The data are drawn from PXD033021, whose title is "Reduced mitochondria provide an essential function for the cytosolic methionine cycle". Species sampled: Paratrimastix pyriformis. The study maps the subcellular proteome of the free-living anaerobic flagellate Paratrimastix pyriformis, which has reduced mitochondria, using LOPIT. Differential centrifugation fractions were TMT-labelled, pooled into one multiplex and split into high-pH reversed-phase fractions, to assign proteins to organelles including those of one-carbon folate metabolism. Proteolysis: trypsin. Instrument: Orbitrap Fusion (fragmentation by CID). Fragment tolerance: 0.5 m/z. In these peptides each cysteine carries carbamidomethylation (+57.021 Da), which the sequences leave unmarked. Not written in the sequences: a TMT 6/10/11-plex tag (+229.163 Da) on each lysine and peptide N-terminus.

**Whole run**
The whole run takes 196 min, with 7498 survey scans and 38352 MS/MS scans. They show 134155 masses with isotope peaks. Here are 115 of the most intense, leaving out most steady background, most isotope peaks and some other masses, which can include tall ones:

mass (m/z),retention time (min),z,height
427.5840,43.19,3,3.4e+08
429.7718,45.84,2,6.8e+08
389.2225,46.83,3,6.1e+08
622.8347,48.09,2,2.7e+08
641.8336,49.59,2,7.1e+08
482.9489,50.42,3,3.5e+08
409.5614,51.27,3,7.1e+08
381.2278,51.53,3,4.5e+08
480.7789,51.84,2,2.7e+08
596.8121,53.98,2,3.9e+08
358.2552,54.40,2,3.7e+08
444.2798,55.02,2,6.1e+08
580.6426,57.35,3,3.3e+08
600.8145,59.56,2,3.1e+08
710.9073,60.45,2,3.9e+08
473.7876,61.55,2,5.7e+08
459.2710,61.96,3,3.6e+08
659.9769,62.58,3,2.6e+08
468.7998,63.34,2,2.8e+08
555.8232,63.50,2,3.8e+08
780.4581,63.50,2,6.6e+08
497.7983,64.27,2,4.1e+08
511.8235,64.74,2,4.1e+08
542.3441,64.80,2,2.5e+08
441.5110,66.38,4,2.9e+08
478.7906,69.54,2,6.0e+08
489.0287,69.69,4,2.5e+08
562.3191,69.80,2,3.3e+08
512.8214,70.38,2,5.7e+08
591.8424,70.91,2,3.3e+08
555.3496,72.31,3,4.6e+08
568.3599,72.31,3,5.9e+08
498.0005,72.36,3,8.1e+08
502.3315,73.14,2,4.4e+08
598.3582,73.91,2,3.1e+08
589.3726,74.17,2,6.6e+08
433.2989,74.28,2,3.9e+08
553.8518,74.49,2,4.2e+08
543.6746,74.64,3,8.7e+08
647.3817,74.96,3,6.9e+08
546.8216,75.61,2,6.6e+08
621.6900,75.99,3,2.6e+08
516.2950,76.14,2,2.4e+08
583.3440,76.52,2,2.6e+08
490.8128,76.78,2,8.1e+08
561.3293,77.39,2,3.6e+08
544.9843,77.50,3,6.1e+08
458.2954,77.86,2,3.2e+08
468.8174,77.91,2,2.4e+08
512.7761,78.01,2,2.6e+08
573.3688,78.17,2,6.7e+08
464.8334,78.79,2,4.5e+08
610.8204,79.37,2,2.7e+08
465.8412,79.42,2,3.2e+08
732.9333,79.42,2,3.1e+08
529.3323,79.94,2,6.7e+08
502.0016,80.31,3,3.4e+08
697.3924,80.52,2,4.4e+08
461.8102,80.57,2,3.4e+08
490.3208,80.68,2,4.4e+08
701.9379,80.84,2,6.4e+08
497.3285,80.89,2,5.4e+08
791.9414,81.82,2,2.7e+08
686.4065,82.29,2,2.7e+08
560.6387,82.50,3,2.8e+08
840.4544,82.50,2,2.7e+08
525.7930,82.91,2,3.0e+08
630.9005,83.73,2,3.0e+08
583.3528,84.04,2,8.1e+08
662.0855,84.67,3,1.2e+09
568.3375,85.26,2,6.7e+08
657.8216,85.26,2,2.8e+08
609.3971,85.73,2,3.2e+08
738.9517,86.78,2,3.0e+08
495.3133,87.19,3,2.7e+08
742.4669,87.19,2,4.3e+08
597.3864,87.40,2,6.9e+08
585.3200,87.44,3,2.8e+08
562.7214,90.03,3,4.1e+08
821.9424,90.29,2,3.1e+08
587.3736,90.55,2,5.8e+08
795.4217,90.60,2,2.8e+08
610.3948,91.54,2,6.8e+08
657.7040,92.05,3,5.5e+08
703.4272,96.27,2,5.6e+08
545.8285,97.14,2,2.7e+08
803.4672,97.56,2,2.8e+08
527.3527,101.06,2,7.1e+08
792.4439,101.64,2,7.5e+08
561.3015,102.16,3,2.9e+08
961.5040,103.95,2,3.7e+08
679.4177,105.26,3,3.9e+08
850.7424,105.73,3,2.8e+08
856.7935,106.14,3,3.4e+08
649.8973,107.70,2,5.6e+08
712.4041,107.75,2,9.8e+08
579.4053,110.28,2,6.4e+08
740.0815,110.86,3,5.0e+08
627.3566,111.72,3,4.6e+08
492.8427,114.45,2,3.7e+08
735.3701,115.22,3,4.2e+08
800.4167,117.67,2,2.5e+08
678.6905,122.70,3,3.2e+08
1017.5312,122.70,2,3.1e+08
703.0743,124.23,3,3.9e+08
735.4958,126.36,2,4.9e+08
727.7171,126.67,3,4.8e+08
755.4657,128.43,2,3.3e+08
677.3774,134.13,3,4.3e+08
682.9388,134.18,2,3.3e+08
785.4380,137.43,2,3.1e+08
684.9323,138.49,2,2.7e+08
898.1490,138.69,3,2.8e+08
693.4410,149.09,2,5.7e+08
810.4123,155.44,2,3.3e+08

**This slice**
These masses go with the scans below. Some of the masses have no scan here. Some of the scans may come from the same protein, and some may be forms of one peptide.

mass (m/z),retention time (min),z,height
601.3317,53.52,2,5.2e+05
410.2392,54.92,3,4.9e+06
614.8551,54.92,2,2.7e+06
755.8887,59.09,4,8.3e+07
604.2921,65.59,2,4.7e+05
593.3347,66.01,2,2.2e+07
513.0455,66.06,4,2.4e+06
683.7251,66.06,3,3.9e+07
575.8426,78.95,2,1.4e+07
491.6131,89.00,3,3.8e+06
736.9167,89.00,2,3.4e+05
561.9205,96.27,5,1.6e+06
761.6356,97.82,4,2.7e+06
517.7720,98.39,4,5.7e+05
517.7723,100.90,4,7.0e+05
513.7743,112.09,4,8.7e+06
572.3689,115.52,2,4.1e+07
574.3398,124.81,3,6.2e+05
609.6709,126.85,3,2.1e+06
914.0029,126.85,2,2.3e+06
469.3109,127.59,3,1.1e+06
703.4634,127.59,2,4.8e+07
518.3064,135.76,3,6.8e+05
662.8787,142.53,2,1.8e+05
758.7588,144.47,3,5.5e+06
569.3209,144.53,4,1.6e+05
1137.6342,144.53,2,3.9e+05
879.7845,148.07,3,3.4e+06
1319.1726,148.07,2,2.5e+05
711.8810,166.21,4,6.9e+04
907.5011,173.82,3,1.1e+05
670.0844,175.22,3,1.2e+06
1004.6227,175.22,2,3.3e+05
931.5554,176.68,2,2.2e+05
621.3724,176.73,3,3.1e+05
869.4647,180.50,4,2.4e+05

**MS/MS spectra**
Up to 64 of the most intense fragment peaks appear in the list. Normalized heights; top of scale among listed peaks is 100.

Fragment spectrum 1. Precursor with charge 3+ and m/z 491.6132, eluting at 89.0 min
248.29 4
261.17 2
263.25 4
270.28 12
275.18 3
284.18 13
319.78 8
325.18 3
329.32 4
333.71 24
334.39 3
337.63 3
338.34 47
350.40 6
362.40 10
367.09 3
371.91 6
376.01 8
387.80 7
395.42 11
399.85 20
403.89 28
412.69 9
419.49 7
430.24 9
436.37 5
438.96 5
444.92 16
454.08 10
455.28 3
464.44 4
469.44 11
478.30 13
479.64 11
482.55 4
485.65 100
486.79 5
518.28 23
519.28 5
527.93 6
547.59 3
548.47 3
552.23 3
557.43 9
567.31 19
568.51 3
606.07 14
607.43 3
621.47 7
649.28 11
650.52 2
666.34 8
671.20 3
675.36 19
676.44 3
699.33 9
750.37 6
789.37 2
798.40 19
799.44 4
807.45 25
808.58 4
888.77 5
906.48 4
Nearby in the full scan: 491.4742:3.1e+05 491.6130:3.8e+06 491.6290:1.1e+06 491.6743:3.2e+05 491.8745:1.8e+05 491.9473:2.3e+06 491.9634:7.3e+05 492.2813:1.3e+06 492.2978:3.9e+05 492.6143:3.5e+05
Peptide: HSLVGTMVRPF (prob. 99%)
Protein: E3 ubiquitin-protein ligase HERC2 (PAPYR_6903, A0ABQ8UH86)
Interpreted peaks:
263.25  y2 +PF
518.28  y4 +VR
649.28  y5 +M
325.18  y5^2+
750.37  y6 +T
376.01  y6^2+
807.45  y7 +G
906.48  y8 +V
567.31  b3 +HSL
284.18  b3^2+
666.34  b4 +V
333.71  b4^2+
362.40  b5^2+ +G
412.69  b6^2+ +T
478.30  b7^2+ +M
527.93  b8^2+ +V
606.07  b9^2+ +R
789.37  y7-18
469.44  b7-18^2+
485.65  precursor-18^3+
519.28  y4 M+1
568.51  b3 M+1
808.58  y7 M+1

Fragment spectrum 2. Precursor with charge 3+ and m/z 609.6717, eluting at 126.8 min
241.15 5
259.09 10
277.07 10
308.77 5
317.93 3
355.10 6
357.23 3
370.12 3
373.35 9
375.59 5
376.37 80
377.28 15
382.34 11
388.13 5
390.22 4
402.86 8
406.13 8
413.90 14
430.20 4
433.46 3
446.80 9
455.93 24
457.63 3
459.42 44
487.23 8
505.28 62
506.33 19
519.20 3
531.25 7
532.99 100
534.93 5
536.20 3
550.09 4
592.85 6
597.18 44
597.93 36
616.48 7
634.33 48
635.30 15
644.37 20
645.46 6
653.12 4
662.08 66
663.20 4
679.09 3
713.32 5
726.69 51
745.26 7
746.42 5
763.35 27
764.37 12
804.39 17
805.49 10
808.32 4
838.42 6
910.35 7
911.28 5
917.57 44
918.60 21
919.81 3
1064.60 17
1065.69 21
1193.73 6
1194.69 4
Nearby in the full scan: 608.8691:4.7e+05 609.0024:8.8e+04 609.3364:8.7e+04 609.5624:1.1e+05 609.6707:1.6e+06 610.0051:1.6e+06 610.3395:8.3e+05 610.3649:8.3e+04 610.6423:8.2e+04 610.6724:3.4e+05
Peptide: SLTICLFEEEK (prob. 99%)
Protein: E3 ubiquitin-protein ligase HERC2 (PAPYR_6903, A0ABQ8UH86)
Interpreted peaks:
376.37  y1 +K
505.28  y2 +E
634.33  y3 +E
763.35  y4 +E
382.34  y4^2+
910.35  y5 +F
455.93  y5^2+
430.20  b2 +SL
531.25  b3 +T
644.37  b4 +I
804.39  b5 +C
402.86  b5^2+
917.57  b6 +L
459.42  b6^2+
1064.60  b7 +F
532.99  b7^2+
1193.73  b8 +E
597.18  b8^2+
662.08  b9^2+ +E
726.69  b10^2+ +E
487.23  y2-18
446.80  y5-18^2+
377.28  y1 M+1
506.33  y2 M+1
635.30  y3 M+1
645.46  b4 M+1
764.37  y4 M+1
805.49  b5 M+1
911.28  y5 M+1
918.60  b6 M+1
1194.69  b8 M+1

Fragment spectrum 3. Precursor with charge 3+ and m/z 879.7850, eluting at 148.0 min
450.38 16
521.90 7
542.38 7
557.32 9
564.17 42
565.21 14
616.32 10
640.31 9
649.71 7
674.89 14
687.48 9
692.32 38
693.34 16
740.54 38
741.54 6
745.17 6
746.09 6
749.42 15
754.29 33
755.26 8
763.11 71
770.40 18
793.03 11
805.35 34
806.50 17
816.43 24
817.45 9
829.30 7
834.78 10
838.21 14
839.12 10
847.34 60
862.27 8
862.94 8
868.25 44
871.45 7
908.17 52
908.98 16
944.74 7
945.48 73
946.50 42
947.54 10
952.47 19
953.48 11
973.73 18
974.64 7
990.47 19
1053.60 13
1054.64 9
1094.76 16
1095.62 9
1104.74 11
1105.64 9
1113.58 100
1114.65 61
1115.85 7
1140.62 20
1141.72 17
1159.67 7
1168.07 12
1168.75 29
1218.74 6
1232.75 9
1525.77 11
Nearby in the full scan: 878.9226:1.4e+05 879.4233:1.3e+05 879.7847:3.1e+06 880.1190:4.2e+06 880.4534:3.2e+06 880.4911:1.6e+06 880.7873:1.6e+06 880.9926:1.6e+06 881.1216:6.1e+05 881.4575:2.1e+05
Peptide: GTLDAEEPAPSSLSTFLQNFQR (prob. 99%)
Protein: E3 ubiquitin-protein ligase HERC2 (PAPYR_6903, A0ABQ8UH86)
Interpreted peaks:
450.38  y3 +FQR
564.17  y4 +N
692.32  y5 +Q
805.35  y6 +L
952.47  y7 +F
1053.60  y8 +T
1140.62  y9 +S
763.11  y13^2+
847.34  y15^2+ +PA
616.32  b4
687.48  b5 +A
816.43  b6 +E
945.48  b7 +E
521.90  b8^2+ +P
1113.58  b9 +A
557.32  b9^2+
749.42  b13^2+
793.03  b14^2+ +S
973.73  b17^2+ +TFL
1094.76  b19^2+ +QN
1168.07  b20^2+ +F
640.31  b11-18^2+
740.54  b13-18^2+
908.17  b16-18^2+
565.21  y4 M+1
693.34  y5 M+1
806.50  y6 M+1
817.45  b6 M+1
946.50  b7 M+1
953.48  y7 M+1
1054.64  y8 M+1
1114.65  b9 M+1
1141.72  y9 M+1

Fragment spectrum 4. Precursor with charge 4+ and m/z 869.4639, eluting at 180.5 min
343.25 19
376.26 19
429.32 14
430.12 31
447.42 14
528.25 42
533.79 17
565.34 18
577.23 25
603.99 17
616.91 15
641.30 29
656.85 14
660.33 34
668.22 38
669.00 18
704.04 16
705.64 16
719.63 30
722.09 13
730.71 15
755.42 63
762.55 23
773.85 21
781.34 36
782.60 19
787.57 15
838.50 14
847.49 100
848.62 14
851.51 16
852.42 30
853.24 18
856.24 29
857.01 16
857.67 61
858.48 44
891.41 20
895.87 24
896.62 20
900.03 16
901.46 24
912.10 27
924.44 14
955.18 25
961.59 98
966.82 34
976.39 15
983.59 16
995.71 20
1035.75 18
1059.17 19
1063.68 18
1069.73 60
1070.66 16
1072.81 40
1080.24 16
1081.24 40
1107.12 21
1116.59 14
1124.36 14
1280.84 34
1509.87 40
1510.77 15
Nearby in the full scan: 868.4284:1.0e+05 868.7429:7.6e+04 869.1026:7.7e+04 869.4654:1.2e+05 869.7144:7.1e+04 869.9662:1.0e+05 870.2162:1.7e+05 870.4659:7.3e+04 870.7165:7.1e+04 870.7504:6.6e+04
Peptide: LLLNQIAAGTLDAEEPAPSSLSTFLQN[Deamidated]FQR (prob. 40%); LLLNQIAAGTLDAEEPAPSSLSTFLQNFQ[Deamidated]R (prob. 35%); LLLNQIAAGTLDAEEPAPSSLSTFLQ[Deamidated]NFQR (prob. 5%)
Positional isomers that this scan does not fully resolve.
Protein: E3 ubiquitin-protein ligase HERC2 (PAPYR_6903, A0ABQ8UH86), if the peptide is right
Interpreted peaks for the leading candidate:
565.34  y4
847.49  y15^2+
912.10  y16^2+ +E
976.39  y17^2+ +E
1069.73  y19^2+ +DA
343.25  b1 +L
924.44  b6
995.71  b7 +A
891.41  b15^2+
966.82  b17-18^2+

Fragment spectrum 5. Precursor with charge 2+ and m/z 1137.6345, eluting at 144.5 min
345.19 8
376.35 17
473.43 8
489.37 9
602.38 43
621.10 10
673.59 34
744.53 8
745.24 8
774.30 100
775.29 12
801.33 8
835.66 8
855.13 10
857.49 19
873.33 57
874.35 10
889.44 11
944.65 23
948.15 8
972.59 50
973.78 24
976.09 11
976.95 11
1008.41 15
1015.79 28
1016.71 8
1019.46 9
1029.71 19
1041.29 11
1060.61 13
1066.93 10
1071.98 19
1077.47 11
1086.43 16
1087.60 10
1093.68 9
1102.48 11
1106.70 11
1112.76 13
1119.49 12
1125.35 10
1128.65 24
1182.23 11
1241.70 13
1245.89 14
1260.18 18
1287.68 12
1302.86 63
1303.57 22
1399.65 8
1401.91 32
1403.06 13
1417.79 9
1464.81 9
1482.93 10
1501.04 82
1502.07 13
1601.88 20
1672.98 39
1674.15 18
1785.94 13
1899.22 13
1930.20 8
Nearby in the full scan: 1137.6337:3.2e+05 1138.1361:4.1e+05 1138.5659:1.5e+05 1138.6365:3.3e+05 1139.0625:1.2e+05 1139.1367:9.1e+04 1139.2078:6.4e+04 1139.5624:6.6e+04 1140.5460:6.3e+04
Peptide: DQEGDVVGTEASLAALLK (prob. 99%)
Protein: E3 ubiquitin-protein ligase HERC2 (PAPYR_6903, A0ABQ8UH86)
Interpreted peaks:
376.35  y1 +K
489.37  y2 +L
673.59  y4 +AL
744.53  y5 +A
944.65  y7 +SL
1015.79  y8 +A
1245.89  y10 +TE
1302.86  y11 +G
1401.91  y12 +V
1501.04  y13 +V
1672.98  y15 +GD
1930.20  y17 +QE
345.19  b1 +D
473.43  b2 +Q
602.38  b3 +E
774.30  b5 +GD
873.33  b6 +V
972.59  b7 +V
1029.71  b8 +G
1417.79  b12
1601.88  b14 +LA
1785.94  b16 +AL
1482.93  y13-18
1241.70  b10-18
1399.65  b12-18
1128.65  precursor-18^2+
775.29  b5 M+1
874.35  b6 M+1
973.78  b7 M+1
1016.71  y8 M+1
1403.06  y12 M+1
1502.07  y13 M+1
1674.15  y15 M+1

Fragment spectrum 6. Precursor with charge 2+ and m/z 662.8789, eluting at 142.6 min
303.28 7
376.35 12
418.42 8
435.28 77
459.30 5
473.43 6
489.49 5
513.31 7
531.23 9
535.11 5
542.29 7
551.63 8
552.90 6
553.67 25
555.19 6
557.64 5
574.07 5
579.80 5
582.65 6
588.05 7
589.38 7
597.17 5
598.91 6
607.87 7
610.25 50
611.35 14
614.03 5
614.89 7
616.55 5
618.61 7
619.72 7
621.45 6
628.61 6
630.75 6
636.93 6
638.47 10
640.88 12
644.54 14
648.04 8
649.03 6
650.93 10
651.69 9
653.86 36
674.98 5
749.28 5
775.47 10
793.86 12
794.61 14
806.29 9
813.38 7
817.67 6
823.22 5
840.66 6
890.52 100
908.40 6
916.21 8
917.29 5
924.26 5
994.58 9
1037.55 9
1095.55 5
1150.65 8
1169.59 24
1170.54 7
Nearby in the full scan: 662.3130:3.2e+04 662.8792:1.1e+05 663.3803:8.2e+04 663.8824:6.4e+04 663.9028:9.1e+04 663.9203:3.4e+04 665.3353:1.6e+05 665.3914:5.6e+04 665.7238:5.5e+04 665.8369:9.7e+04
Peptide: TSLIMN[Deamidated]FLR (prob. 99%)
Protein: E3 ubiquitin-protein ligase HERC2 (PAPYR_6903, A0ABQ8UH86)
Interpreted peaks:
435.28  y3 +FLR
794.61  y6 +IMN[Deamidated]
994.58  y8 +SL
418.42  b2 +TS
531.23  b3 +L
644.54  b4 +I
775.47  b5 +M
890.52  b6 +N[Deamidated]
1037.55  b7 +F
1150.65  b8 +L
513.31  b3-18
303.28  a1
653.86  precursor-18^2+

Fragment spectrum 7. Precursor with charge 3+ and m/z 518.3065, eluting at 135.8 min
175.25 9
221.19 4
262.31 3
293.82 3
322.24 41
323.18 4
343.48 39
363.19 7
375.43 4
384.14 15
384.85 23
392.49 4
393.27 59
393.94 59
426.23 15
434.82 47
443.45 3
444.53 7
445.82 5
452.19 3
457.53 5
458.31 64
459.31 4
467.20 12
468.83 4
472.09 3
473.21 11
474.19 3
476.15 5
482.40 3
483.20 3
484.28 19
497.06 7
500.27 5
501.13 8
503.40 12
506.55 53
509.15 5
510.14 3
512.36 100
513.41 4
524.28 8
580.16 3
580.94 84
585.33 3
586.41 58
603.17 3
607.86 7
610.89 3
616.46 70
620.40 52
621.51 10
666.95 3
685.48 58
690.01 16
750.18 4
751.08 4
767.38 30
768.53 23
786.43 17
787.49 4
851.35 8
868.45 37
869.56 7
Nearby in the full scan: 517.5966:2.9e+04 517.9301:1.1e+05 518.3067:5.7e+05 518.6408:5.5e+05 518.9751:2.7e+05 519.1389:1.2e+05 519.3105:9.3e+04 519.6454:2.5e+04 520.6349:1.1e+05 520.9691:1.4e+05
Peptide: ATALVTFNLAFR (prob. 99%)
Protein: E3 ubiquitin-protein ligase HERC2 (PAPYR_6903, A0ABQ8UH86)
Interpreted peaks:
175.25  y1 +R
322.24  y2 +F
393.27  y3 +A
620.40  y5 +NL
767.38  y6 +F
868.45  y7 +T
434.82  y7^2+
484.28  y8^2+ +V
473.21  b3 +ATA
586.41  b4 +L
685.48  b5 +V
786.43  b6 +T
393.94  b6^2+
467.20  b7^2+ +F
580.94  b9^2+ +NL
616.46  b10^2+ +A
690.01  b11^2+ +F
458.31  b7-18^2+
384.14  y6^2+ or b2-18
426.23  y7-17^2+ or y7-18^2+
512.36  precursor-18^3+
474.19  b3 M+1
621.51  y5 M+1
787.49  b6 M+1
869.56  y7 M+1

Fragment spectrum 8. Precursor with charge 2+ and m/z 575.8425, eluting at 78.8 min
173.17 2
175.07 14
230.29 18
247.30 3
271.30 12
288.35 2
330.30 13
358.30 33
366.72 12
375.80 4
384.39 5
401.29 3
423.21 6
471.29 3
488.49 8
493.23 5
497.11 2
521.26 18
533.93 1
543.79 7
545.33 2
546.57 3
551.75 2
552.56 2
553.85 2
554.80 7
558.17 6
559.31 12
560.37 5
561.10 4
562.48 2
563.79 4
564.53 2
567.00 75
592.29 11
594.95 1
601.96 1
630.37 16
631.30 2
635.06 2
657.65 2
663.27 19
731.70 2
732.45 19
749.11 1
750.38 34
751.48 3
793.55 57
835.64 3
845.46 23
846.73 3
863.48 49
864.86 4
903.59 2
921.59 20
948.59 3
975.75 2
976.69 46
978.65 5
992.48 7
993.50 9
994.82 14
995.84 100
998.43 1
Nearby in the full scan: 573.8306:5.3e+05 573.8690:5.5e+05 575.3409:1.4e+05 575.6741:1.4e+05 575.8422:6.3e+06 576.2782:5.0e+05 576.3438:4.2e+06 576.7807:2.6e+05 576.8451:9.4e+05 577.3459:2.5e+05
Peptide: QYAASLLR (prob. 99%)
Protein: E3 ubiquitin-protein ligase HERC2 (PAPYR_6903, A0ABQ8UH86)
Interpreted peaks:
175.07  y1 +R
401.29  y3 +LL
559.31  y5 +AS
630.37  y6 +A
793.55  y7 +Y
358.30  b1 +Q
521.26  b2 +Y
592.29  b3 +A
663.27  b4 +A
750.38  b5 +S
863.48  b6 +L
976.69  b7 +L
471.29  y4-17
732.45  b5-18
845.46  b6-18
330.30  a1
493.23  a2
948.59  a7
271.30  y5-18^2+ or y2-17
567.00  precursor-18^2+
560.37  y5 M+1
631.30  y6 M+1
751.48  b5 M+1

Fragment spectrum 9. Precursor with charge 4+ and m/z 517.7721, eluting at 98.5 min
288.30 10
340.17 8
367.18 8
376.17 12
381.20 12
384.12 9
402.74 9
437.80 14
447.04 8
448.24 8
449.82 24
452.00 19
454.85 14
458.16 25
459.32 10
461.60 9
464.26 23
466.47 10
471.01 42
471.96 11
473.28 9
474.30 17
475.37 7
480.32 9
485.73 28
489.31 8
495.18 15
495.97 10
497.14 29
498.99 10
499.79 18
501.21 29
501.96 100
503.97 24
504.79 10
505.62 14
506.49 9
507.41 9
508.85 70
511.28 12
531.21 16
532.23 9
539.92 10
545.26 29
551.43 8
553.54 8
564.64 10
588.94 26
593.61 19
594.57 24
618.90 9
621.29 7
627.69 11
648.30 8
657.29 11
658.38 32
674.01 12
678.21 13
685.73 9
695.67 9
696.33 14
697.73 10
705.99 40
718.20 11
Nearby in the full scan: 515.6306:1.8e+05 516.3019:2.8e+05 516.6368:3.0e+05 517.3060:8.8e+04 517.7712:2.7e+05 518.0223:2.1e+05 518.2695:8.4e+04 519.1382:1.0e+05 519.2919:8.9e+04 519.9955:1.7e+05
Peptide: LMALPHDVM[Oxidation]HFNELR (prob. 98%)
Protein: E3 ubiquitin-protein ligase HERC2 (PAPYR_6903, A0ABQ8UH86)
Interpreted peaks:
288.30  y2 +LR
678.21  y5 +FNE
588.94  y9^2+
657.29  y10^2+ +H
705.99  y11^2+ +P
471.01  y11^3+
508.85  y12^3+ +L
474.30  b2 +LM
545.26  b3 +A
658.38  b4 +L
531.21  y4 or y8^2+
475.37  b2 M+1

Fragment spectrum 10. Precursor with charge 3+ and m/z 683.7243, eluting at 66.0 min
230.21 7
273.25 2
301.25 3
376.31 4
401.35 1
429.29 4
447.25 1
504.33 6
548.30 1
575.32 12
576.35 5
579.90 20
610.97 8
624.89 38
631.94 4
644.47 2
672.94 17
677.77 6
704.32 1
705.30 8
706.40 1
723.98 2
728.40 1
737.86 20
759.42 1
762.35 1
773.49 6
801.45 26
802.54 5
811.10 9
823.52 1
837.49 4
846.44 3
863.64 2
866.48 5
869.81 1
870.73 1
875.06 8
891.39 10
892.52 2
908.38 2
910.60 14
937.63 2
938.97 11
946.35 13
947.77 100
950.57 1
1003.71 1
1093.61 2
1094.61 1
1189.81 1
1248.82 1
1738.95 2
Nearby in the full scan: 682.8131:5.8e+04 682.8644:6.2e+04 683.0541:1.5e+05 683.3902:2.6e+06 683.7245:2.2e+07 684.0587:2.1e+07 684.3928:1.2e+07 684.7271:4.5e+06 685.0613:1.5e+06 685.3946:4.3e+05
Peptide: AQFEGEKPEAGAK (prob. 99%)
Protein: E3 ubiquitin-protein ligase HERC2 (PAPYR_6903, A0ABQ8UH86)
Interpreted peaks:
376.31  y1 +K
447.25  y2 +A
504.33  y3 +G
575.32  y4 +A
801.45  y6 +PE
579.90  y7^2+ +K
672.94  y9^2+ +GE
811.10  y11^2+ +FE
875.06  y12^2+ +Q
301.25  b1 +A
576.35  b3 +QF
705.30  b4 +E
762.35  b5 +G
891.39  b6 +E
624.89  b7^2+ +K
773.49  b10^2+ +PEA
837.49  b12^2+ +GA
737.86  b9^2+ or y10^2+
677.77  precursor-18^3+
706.40  b4 M+1
802.54  y6 M+1
892.52  b6 M+1

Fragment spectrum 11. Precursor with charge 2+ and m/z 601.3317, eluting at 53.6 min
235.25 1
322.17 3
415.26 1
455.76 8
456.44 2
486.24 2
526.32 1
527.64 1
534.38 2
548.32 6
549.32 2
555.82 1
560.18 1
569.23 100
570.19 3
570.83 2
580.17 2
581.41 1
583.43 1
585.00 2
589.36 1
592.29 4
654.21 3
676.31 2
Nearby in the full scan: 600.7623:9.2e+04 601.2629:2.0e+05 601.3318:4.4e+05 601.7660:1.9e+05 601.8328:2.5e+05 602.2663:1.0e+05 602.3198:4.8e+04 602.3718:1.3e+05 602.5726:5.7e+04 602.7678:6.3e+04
Peptide: GGAAPPM[Oxidation]LSR (prob. 90%)
Protein: E3 ubiquitin-protein ligase HERC2 (PAPYR_6903, A0ABQ8UH86)
Interpreted peaks:
486.24  b4
592.29  precursor-18^2+

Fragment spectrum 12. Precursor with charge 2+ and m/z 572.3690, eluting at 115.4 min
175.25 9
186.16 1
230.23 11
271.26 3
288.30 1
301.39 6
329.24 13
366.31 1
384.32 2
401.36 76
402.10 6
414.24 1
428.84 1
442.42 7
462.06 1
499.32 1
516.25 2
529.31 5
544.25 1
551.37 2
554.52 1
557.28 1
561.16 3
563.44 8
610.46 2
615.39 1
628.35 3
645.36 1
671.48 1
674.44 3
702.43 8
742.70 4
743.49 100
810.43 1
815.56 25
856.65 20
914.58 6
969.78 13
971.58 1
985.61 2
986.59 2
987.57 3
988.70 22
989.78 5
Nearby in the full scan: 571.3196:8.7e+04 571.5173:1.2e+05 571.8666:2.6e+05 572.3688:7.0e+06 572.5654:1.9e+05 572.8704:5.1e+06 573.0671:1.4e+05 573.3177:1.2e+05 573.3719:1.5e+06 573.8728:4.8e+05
Peptide: VLSVDILR (prob. 99%)
Protein: E3 ubiquitin-protein ligase HERC2 (PAPYR_6903, A0ABQ8UH86)
Interpreted peaks:
175.25  y1 +R
288.30  y2 +L
401.36  y3 +I
702.43  y6 +SVD
815.56  y7 +L
329.24  b1 +V
442.42  b2 +L
529.31  b3 +S
628.35  b4 +V
743.49  b5 +D
856.65  b6 +I
969.78  b7 +L
271.26  y2-17
301.39  a1
563.44  precursor-18^2+

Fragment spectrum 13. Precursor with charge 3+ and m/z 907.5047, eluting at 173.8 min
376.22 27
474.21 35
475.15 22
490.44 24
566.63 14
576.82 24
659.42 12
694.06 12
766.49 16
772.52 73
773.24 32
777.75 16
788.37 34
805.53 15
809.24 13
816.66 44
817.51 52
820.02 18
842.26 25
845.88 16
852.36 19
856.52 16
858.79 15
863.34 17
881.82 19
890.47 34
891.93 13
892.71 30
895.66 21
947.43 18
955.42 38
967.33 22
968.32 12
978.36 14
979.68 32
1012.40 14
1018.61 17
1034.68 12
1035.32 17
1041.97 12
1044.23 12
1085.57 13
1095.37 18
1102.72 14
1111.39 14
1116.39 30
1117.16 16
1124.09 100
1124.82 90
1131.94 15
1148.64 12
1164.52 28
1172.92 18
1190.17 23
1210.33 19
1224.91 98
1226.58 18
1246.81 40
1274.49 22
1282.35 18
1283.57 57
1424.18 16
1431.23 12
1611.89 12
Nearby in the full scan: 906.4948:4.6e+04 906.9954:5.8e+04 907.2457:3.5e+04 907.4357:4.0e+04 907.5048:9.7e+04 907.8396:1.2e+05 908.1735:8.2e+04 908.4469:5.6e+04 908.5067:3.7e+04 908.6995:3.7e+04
Peptide: LFGQLTELFFAIRPATPDAEVR (prob. 90%)
Protein: E3 ubiquitin-protein ligase HERC2 (PAPYR_6903, A0ABQ8UH86)
Interpreted peaks:
474.21  y4
955.42  y9
1111.39  y10 +R
852.36  y15^2+
1116.39  y20^2+
490.44  b2 +LF
788.37  b5 +GQL
1018.61  b7 +TE
805.53  b12^2+
1124.09  b18^2+
967.33  y17^2+ or b15^2+

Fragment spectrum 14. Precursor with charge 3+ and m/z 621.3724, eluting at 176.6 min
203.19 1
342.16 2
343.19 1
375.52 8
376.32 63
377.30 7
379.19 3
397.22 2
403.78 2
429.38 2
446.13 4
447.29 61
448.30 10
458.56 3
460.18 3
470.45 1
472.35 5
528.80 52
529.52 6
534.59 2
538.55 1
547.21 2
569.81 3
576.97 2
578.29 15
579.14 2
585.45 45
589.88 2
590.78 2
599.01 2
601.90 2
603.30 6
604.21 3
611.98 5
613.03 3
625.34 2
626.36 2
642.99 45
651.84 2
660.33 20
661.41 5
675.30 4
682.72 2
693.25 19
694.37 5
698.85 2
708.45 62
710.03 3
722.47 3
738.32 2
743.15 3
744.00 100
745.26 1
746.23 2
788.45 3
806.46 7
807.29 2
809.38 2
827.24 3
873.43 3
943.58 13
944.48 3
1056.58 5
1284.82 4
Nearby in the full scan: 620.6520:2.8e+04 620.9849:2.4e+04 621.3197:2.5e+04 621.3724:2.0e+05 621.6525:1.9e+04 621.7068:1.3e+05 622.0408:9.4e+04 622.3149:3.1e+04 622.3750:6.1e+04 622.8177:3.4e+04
Peptide: FVALPWLLDMAK (prob. 99%)
Protein: E3 ubiquitin-protein ligase HERC2 (PAPYR_6903, A0ABQ8UH86)
Interpreted peaks:
376.32  y1 +K
447.29  y2 +A
578.29  y3 +M
693.25  y4 +D
806.46  y5 +L
460.18  y6^2+ +L
547.21  b3 +FVA
660.33  b4 +L
943.58  b6 +PW
472.35  b6^2+
1056.58  b7 +L
528.80  b7^2+
585.45  b8^2+ +L
1284.82  b9 +D
642.99  b9^2+
708.45  b10^2+ +M
675.30  y4-18
788.45  y5-18
579.14  y3 M+1
661.41  b4 M+1
694.37  y4 M+1
807.29  y5 M+1
944.48  b6 M+1

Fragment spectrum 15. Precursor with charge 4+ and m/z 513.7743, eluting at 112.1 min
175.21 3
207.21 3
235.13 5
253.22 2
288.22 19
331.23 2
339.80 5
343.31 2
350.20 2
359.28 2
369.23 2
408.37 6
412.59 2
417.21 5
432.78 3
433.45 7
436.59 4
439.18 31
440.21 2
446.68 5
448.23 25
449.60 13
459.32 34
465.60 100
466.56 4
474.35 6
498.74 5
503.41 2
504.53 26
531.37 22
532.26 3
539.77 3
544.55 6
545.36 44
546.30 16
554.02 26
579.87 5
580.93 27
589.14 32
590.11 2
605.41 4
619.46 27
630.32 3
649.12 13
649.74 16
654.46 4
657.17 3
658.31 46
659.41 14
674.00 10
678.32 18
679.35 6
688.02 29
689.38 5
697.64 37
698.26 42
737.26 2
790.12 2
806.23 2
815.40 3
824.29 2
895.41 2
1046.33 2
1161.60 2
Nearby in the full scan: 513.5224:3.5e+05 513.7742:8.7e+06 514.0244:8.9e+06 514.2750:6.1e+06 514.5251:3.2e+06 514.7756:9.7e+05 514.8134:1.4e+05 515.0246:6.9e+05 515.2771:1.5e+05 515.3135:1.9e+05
Relative to scan 9, this peptide measures about 15.99 Da lighter. Recurring here: that scan's b2, b3, b4, y2 and y5. Moved by the same mass, divided by the ion's charge: that scan's y9^2+ to 580.93, y10^2+ to 649.74, y11^2+ to 698.26, y11^3+ to 465.60.
Peptide: LMALPHDVMHFNELR (prob. 99%)
Protein: E3 ubiquitin-protein ligase HERC2 (PAPYR_6903, A0ABQ8UH86)
Interpreted peaks:
175.21  y1 +R
288.22  y2 +L
417.21  y3 +E
531.37  y4 +N
678.32  y5 +F
339.80  y5^2+
815.40  y6 +H
408.37  y6^2+
580.93  y9^2+ +DVM
649.74  y10^2+ +H
698.26  y11^2+ +P
465.60  y11^3+
790.12  y13^2+ +AL
343.31  b1 +L
474.35  b2 +M
545.36  b3 +A
658.31  b4 +L
504.53  b7^2+ +PHD
554.02  b8^2+ +V
619.46  b9^2+ +M
688.02  b10^2+ +H
459.32  b10^3+
589.14  b13^3+ +FNE
532.26  y4 M+1
546.30  b3 M+1
659.41  b4 M+1
679.35  y5 M+1

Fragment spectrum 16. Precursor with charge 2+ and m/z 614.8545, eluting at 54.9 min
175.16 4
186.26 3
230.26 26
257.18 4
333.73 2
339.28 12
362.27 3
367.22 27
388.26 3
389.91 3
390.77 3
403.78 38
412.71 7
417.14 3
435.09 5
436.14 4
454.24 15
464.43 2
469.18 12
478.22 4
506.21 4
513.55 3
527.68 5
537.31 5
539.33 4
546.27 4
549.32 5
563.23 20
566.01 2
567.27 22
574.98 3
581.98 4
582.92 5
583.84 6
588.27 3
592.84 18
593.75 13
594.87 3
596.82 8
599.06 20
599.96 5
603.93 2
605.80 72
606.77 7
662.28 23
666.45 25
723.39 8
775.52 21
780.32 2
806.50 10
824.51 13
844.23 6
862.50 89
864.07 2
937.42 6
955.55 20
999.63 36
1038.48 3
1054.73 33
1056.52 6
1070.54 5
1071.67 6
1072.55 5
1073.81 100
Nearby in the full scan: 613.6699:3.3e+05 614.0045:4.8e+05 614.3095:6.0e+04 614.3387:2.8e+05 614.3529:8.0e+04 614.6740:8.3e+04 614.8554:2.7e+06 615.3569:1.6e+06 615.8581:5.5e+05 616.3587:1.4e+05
Against scan 1, the neutral mass is about 244.12 Da lighter. Shared peaks include that scan's b3 and b4. Moved by the same mass: scan 1's y6 to 506.21 (y4 here), y7 to 563.23 (y5 here), y8 to 662.28 (y6 here).
Peptide: HSLVGTMVR (prob. 99%)
Protein: E3 ubiquitin-protein ligase HERC2 (PAPYR_6903, A0ABQ8UH86)
Interpreted peaks:
175.16  y1 +R
506.21  y4 +TMV
563.23  y5 +G
662.28  y6 +V
775.52  y7 +L
862.50  y8 +S
367.22  b1 +H
454.24  b2 +S
567.27  b3 +L
666.45  b4 +V
723.39  b5 +G
824.51  b6 +T
955.55  b7 +M
1054.73  b8 +V
257.18  y2-17
546.27  y5-17
549.32  b3-18
806.50  b6-18
403.78  b6-18^2+
339.28  a1
539.33  a3
605.80  precursor-18^2+

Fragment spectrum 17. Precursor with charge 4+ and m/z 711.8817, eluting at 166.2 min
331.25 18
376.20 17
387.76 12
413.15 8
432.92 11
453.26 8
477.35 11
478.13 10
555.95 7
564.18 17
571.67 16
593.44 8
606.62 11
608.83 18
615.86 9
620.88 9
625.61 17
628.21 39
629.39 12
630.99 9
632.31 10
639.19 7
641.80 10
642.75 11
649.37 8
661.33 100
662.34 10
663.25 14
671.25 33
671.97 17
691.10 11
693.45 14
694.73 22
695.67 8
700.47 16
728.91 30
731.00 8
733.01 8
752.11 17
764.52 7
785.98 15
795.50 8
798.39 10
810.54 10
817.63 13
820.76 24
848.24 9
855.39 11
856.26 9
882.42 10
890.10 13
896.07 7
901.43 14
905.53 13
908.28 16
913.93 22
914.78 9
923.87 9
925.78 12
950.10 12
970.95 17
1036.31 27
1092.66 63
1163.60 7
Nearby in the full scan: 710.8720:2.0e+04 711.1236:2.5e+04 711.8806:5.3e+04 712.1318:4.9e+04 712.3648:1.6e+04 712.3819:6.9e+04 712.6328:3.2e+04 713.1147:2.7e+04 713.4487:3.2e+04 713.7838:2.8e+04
Peptide: LM[Oxidation]SSMLSM[Oxidation]LSGQIADIMLPSTK (prob. 45%); LMSSM[Oxidation]LSM[Oxidation]LSGQIADIMLPSTK (prob. 30%); LM[Oxidation]SSM[Oxidation]LSMLSGQIADIMLPSTK (prob. 10%)
Positional isomers that this scan does not fully resolve.
Protein: E3 ubiquitin-protein ligase HERC2 (PAPYR_6903, A0ABQ8UH86)
Interpreted peaks for the leading candidate:
376.20  y1 +K
477.35  y2 +T
564.18  y3 +S
661.33  y4 +P
331.25  y4^2+
387.76  y5^2+ +L
905.53  y6 +M
453.26  y6^2+
752.11  y12^2+
795.50  y13^2+ +S
925.78  y15^2+ +M[Oxidation]L
908.28  b6
628.21  b9^2+ +SM[Oxidation]L
700.47  b11^2+ +SG
764.52  b12^2+ +Q
820.76  b13^2+ +I
913.93  b15^2+ +AD
1092.66  b18^2+ +IML
662.34  y4 M+1

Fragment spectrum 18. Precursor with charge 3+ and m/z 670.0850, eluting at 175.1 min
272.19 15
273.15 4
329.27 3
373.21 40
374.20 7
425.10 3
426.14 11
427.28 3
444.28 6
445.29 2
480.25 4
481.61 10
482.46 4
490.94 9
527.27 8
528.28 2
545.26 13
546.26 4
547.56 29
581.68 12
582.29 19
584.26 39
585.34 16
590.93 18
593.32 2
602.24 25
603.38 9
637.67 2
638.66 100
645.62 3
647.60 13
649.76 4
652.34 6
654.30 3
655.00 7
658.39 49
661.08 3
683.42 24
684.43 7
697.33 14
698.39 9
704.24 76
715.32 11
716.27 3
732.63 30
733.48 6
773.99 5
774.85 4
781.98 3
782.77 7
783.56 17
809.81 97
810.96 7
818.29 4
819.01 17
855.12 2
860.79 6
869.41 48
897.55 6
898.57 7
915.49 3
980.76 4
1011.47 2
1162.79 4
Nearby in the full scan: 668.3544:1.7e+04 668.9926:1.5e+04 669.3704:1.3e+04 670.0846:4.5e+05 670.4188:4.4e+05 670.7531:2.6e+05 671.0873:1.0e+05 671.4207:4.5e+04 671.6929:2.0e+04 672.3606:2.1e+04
Peptide: ALAVVPSLISLIGTATPR (prob. 99%)
Protein: E3 ubiquitin-protein ligase HERC2 (PAPYR_6903, A0ABQ8UH86)
Interpreted peaks:
272.19  y2 +PR
373.21  y3 +T
444.28  y4 +A
545.26  y5 +T
602.24  y6 +G
715.32  y7 +I
915.49  y9 +SL
584.26  b4
683.42  b5 +V
490.94  b8^2+ +PSL
547.56  b9^2+ +I
590.93  b10^2+ +S
647.60  b11^2+ +L
704.24  b12^2+ +I
732.63  b13^2+ +G
819.01  b15^2+ +TA
869.41  b16^2+ +T
426.14  y4-18
527.27  y5-18
697.33  y7-18
638.66  b11-18^2+
773.99  b14-18^2+
809.81  b15-18^2+
582.29  b10-18^2+ or b10-17^2+
374.20  y3 M+1
445.29  y4 M+1
546.26  y5 M+1
585.34  b4 M+1
603.38  y6 M+1
684.43  b5 M+1
716.27  y7 M+1

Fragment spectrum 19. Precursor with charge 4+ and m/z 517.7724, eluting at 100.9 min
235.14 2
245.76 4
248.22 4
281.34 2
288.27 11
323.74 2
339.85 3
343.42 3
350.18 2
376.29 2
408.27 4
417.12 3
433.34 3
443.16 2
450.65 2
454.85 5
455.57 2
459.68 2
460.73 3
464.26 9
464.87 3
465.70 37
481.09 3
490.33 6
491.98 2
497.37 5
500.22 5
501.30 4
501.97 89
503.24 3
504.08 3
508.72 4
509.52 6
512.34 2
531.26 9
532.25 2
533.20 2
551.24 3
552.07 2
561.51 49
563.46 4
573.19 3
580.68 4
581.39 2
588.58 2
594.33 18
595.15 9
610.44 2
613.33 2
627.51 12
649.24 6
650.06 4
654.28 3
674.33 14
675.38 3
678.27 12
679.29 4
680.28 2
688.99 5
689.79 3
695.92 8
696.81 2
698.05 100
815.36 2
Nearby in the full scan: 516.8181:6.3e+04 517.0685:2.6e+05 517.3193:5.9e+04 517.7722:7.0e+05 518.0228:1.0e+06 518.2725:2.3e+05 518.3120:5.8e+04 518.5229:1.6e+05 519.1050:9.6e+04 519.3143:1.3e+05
Against scan 15, this peptide measures about 15.99 Da heavier. The peaks in common include that scan's y2, y3, y4, y5, y11^2+ and y11^3+. Moved by the same mass, divided by the ion's charge: that scan's b2 to 490.33, b4 to 674.33, b9^2+ to 627.51, b10^3+ to 464.26, b13^3+ to 594.33.
Peptide: LM[Oxidation]ALPHDVMHFNELR (prob. 99%)
Protein: E3 ubiquitin-protein ligase HERC2 (PAPYR_6903, A0ABQ8UH86)
Interpreted peaks:
288.27  y2 +LR
417.12  y3 +E
531.26  y4 +N
678.27  y5 +F
698.05  y11^2+
465.70  y11^3+
490.33  b2 +LM[Oxidation]
674.33  b4 +AL
627.51  b9^2+
464.26  b10^3+ +H
594.33  b13^3+ +FNE
561.51  b3 or b8^2+
532.25  y4 M+1
675.38  b4 M+1
679.29  y5 M+1

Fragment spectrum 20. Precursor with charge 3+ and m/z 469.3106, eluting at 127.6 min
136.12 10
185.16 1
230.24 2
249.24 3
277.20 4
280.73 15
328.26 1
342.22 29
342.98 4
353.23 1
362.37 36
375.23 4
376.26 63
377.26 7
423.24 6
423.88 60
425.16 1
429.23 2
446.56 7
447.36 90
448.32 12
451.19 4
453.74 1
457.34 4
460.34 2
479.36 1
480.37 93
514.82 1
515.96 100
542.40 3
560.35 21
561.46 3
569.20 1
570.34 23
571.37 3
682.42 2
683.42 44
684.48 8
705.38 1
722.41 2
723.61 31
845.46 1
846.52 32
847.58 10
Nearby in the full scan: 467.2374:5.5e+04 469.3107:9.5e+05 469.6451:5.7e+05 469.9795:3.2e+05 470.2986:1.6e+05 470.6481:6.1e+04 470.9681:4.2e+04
Peptide: LNIIYLAK (prob. 99%)
Protein: E3 ubiquitin-protein ligase HERC2 (PAPYR_6903, A0ABQ8UH86)
Interpreted peaks:
376.26  y1 +K
447.36  y2 +A
560.35  y3 +L
280.73  y3^2+
723.61  y4 +Y
362.37  y4^2+
457.34  b2 +LN
570.34  b3 +I
683.42  b4 +I
342.22  b4^2+
846.52  b5 +Y
423.88  b5^2+
480.37  b6^2+ +L
515.96  b7^2+ +A
136.12  imm Y
377.26  y1 M+1
448.32  y2 M+1
561.46  y3 M+1
571.37  b3 M+1
684.48  b4 M+1
847.58  b5 M+1

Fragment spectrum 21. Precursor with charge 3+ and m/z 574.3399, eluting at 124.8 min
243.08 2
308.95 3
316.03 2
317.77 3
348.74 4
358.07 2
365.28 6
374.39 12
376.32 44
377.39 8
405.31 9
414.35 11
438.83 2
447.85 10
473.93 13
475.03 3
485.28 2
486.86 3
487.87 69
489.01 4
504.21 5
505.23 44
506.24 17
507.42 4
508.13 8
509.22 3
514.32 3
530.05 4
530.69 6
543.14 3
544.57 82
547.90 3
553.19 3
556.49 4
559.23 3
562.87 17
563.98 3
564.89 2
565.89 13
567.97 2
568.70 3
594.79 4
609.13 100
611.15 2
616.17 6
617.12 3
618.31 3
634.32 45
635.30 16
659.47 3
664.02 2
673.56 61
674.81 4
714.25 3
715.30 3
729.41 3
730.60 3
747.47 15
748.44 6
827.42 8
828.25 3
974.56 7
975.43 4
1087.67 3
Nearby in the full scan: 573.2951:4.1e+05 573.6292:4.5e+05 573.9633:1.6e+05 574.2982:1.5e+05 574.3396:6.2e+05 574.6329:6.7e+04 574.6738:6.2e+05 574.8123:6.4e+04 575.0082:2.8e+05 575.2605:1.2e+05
Peptide: HFLSLFLEEK (prob. 99%)
Protein: E3 ubiquitin-protein ligase HERC2 (PAPYR_6903, A0ABQ8UH86)
Interpreted peaks:
376.32  y1 +K
505.23  y2 +E
634.32  y3 +E
747.47  y4 +L
374.39  y4^2+
447.85  y5^2+ +F
547.90  y7^2+ +SL
514.32  b2 +HF
714.25  b4 +LS
827.42  b5 +L
414.35  b5^2+
974.56  b6 +F
487.87  b6^2+
1087.67  b7 +L
544.57  b7^2+
609.13  b8^2+ +E
673.56  b9^2+ +E
729.41  y4-18
405.31  b5-18^2+
377.39  y1 M+1
506.24  y2 M+1
635.30  y3 M+1
748.44  y4 M+1
828.25  b5 M+1
975.43  b6 M+1

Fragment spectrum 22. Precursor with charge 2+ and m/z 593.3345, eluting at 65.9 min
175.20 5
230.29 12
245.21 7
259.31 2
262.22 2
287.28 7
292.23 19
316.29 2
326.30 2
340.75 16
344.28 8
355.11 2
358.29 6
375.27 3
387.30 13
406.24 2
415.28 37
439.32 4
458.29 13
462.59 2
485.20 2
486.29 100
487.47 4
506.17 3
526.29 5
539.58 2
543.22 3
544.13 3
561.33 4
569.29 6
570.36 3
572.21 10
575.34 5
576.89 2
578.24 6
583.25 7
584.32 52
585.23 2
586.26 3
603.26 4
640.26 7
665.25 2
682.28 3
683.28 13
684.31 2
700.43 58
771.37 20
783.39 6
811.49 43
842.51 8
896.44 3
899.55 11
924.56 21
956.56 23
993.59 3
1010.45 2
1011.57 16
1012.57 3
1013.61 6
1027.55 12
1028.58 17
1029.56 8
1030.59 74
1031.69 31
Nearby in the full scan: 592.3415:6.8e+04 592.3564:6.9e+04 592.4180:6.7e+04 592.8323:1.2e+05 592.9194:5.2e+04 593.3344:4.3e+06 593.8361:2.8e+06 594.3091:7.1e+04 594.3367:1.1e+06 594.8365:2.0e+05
Peptide: GGAAPPMLSR (prob. 99%)
Protein: E3 ubiquitin-protein ligase HERC2 (PAPYR_6903, A0ABQ8UH86)
Interpreted peaks:
175.20  y1 +R
262.22  y2 +S
375.27  y3 +L
506.17  y4 +M
700.43  y6 +PP
771.37  y7 +A
842.51  y8 +A
899.55  y9 +G
287.28  b1 +G
344.28  b2 +G
415.28  b3 +A
486.29  b4 +A
583.25  b5 +P
811.49  b7 +PM
924.56  b8 +L
1011.57  b9 +S
245.21  y2-17
358.29  y3-17
586.26  y5-17
326.30  b2-18
993.59  b9-18
259.31  a1
316.29  a2
387.30  a3
458.29  a4
584.32  precursor-18^2+
487.47  b4 M+1
1012.57  b9 M+1

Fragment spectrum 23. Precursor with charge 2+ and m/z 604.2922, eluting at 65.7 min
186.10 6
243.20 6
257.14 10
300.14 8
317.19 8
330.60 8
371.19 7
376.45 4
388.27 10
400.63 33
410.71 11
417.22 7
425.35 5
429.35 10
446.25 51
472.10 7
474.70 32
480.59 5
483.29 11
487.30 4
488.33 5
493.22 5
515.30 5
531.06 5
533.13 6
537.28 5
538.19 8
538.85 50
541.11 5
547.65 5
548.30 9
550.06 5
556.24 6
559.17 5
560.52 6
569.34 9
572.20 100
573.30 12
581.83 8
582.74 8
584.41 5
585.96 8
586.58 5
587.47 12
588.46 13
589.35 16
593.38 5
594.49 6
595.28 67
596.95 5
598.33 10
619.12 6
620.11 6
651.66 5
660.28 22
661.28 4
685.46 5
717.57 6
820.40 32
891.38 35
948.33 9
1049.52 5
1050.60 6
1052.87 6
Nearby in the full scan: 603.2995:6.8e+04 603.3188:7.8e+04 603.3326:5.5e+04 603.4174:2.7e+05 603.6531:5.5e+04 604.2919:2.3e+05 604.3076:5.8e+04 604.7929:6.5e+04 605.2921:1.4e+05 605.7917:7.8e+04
Peptide: QACACAGQL (prob. 99%)
Protein: E3 ubiquitin-protein ligase HERC2 (PAPYR_6903, A0ABQ8UH86)
Interpreted peaks:
317.19  y3 +GQL
388.27  y4 +A
548.30  y5 +C
429.35  b2 +QA
589.35  b3 +C
660.28  b4 +A
820.40  b5 +C
891.38  b6 +A
948.33  b7 +G
243.20  y2-17
300.14  y3-17
371.19  y4-17
595.28  precursor-18^2+
661.28  b4 M+1

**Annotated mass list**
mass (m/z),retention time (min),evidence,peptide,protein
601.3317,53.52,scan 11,GGAAPPM[Oxidation]LSR,E3 ubiquitin-protein ligase HERC2 (A0ABQ8UH86)
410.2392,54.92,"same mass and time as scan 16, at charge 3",HSLVGTMVR,E3 ubiquitin-protein ligase HERC2 (A0ABQ8UH86)
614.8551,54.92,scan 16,HSLVGTMVR,E3 ubiquitin-protein ligase HERC2 (A0ABQ8UH86)
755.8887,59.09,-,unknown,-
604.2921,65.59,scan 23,QACACAGQL,E3 ubiquitin-protein ligase HERC2 (A0ABQ8UH86)
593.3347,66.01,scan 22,GGAAPPMLSR,E3 ubiquitin-protein ligase HERC2 (A0ABQ8UH86)
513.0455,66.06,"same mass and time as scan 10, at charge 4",AQFEGEKPEAGAK,E3 ubiquitin-protein ligase HERC2 (A0ABQ8UH86)
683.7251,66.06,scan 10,AQFEGEKPEAGAK,E3 ubiquitin-protein ligase HERC2 (A0ABQ8UH86)
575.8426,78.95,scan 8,QYAASLLR,E3 ubiquitin-protein ligase HERC2 (A0ABQ8UH86)
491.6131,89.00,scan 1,HSLVGTMVRPF,E3 ubiquitin-protein ligase HERC2 (A0ABQ8UH86)
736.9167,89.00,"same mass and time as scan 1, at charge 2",HSLVGTMVRPF,E3 ubiquitin-protein ligase HERC2 (A0ABQ8UH86)
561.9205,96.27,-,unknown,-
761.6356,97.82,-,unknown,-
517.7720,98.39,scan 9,LMALPHDVM[Oxidation]HFNELR,E3 ubiquitin-protein ligase HERC2 (A0ABQ8UH86)
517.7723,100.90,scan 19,LM[Oxidation]ALPHDVMHFNELR,E3 ubiquitin-protein ligase HERC2 (A0ABQ8UH86)
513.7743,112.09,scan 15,LMALPHDVMHFNELR,E3 ubiquitin-protein ligase HERC2 (A0ABQ8UH86)
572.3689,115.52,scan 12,VLSVDILR,E3 ubiquitin-protein ligase HERC2 (A0ABQ8UH86)
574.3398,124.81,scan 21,HFLSLFLEEK,E3 ubiquitin-protein ligase HERC2 (A0ABQ8UH86)
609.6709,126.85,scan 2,SLTICLFEEEK,E3 ubiquitin-protein ligase HERC2 (A0ABQ8UH86)
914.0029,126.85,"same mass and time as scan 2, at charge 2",SLTICLFEEEK,E3 ubiquitin-protein ligase HERC2 (A0ABQ8UH86)
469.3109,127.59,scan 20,LNIIYLAK,E3 ubiquitin-protein ligase HERC2 (A0ABQ8UH86)
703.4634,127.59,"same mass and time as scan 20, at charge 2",LNIIYLAK,E3 ubiquitin-protein ligase HERC2 (A0ABQ8UH86)
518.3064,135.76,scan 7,ATALVTFNLAFR,E3 ubiquitin-protein ligase HERC2 (A0ABQ8UH86)
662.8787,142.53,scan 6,TSLIMN[Deamidated]FLR,E3 ubiquitin-protein ligase HERC2 (A0ABQ8UH86)
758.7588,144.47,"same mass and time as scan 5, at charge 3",DQEGDVVGTEASLAALLK,E3 ubiquitin-protein ligase HERC2 (A0ABQ8UH86)
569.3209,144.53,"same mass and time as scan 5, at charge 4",DQEGDVVGTEASLAALLK,E3 ubiquitin-protein ligase HERC2 (A0ABQ8UH86)
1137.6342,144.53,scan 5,DQEGDVVGTEASLAALLK,E3 ubiquitin-protein ligase HERC2 (A0ABQ8UH86)
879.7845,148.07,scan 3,GTLDAEEPAPSSLSTFLQNFQR,E3 ubiquitin-protein ligase HERC2 (A0ABQ8UH86)
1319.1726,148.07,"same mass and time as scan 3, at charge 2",GTLDAEEPAPSSLSTFLQNFQR,E3 ubiquitin-protein ligase HERC2 (A0ABQ8UH86)
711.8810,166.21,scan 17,LM[Oxidation]SSMLSM[Oxidation]LSGQIADIMLPSTK (site uncertain),E3 ubiquitin-protein ligase HERC2 (A0ABQ8UH86)
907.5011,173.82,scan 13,LFGQLTELFFAIRPATPDAEVR,E3 ubiquitin-protein ligase HERC2 (A0ABQ8UH86)
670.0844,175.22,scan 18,ALAVVPSLISLIGTATPR,E3 ubiquitin-protein ligase HERC2 (A0ABQ8UH86)
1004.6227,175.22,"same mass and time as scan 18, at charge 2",ALAVVPSLISLIGTATPR,E3 ubiquitin-protein ligase HERC2 (A0ABQ8UH86)
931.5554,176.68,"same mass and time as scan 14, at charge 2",FVALPWLLDMAK,E3 ubiquitin-protein ligase HERC2 (A0ABQ8UH86)
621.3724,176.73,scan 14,FVALPWLLDMAK,E3 ubiquitin-protein ligase HERC2 (A0ABQ8UH86)
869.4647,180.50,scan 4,LLLNQIAAGTLDAEEPAPSSLSTFLQN[Deamidated]FQR (only a guess),"E3 ubiquitin-protein ligase HERC2 (A0ABQ8UH86), if the peptide is right"

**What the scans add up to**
- Scans 1, 2, 3, 5, 6, 7, 8, 9, 10, 11, 12, 13, 14, 15, 16, 17, 18, 19, 20, 21, 22 and 23: 19 peptides of E3 ubiquitin-protein ligase HERC2 (PAPYR_6903, A0ABQ8UH86). These scans cover residues 208-229, 244-251, 355-376, 441-472, 525-532, 569-579, 742-753, 758-766, 808-825, 1054-1063, 1110-1118, 1157-1164, 1222-1233, 1252-1266, 1275-1285, 1331-1343 and 1433-1450 of its 4214 residues. Scan 4 may belong here too.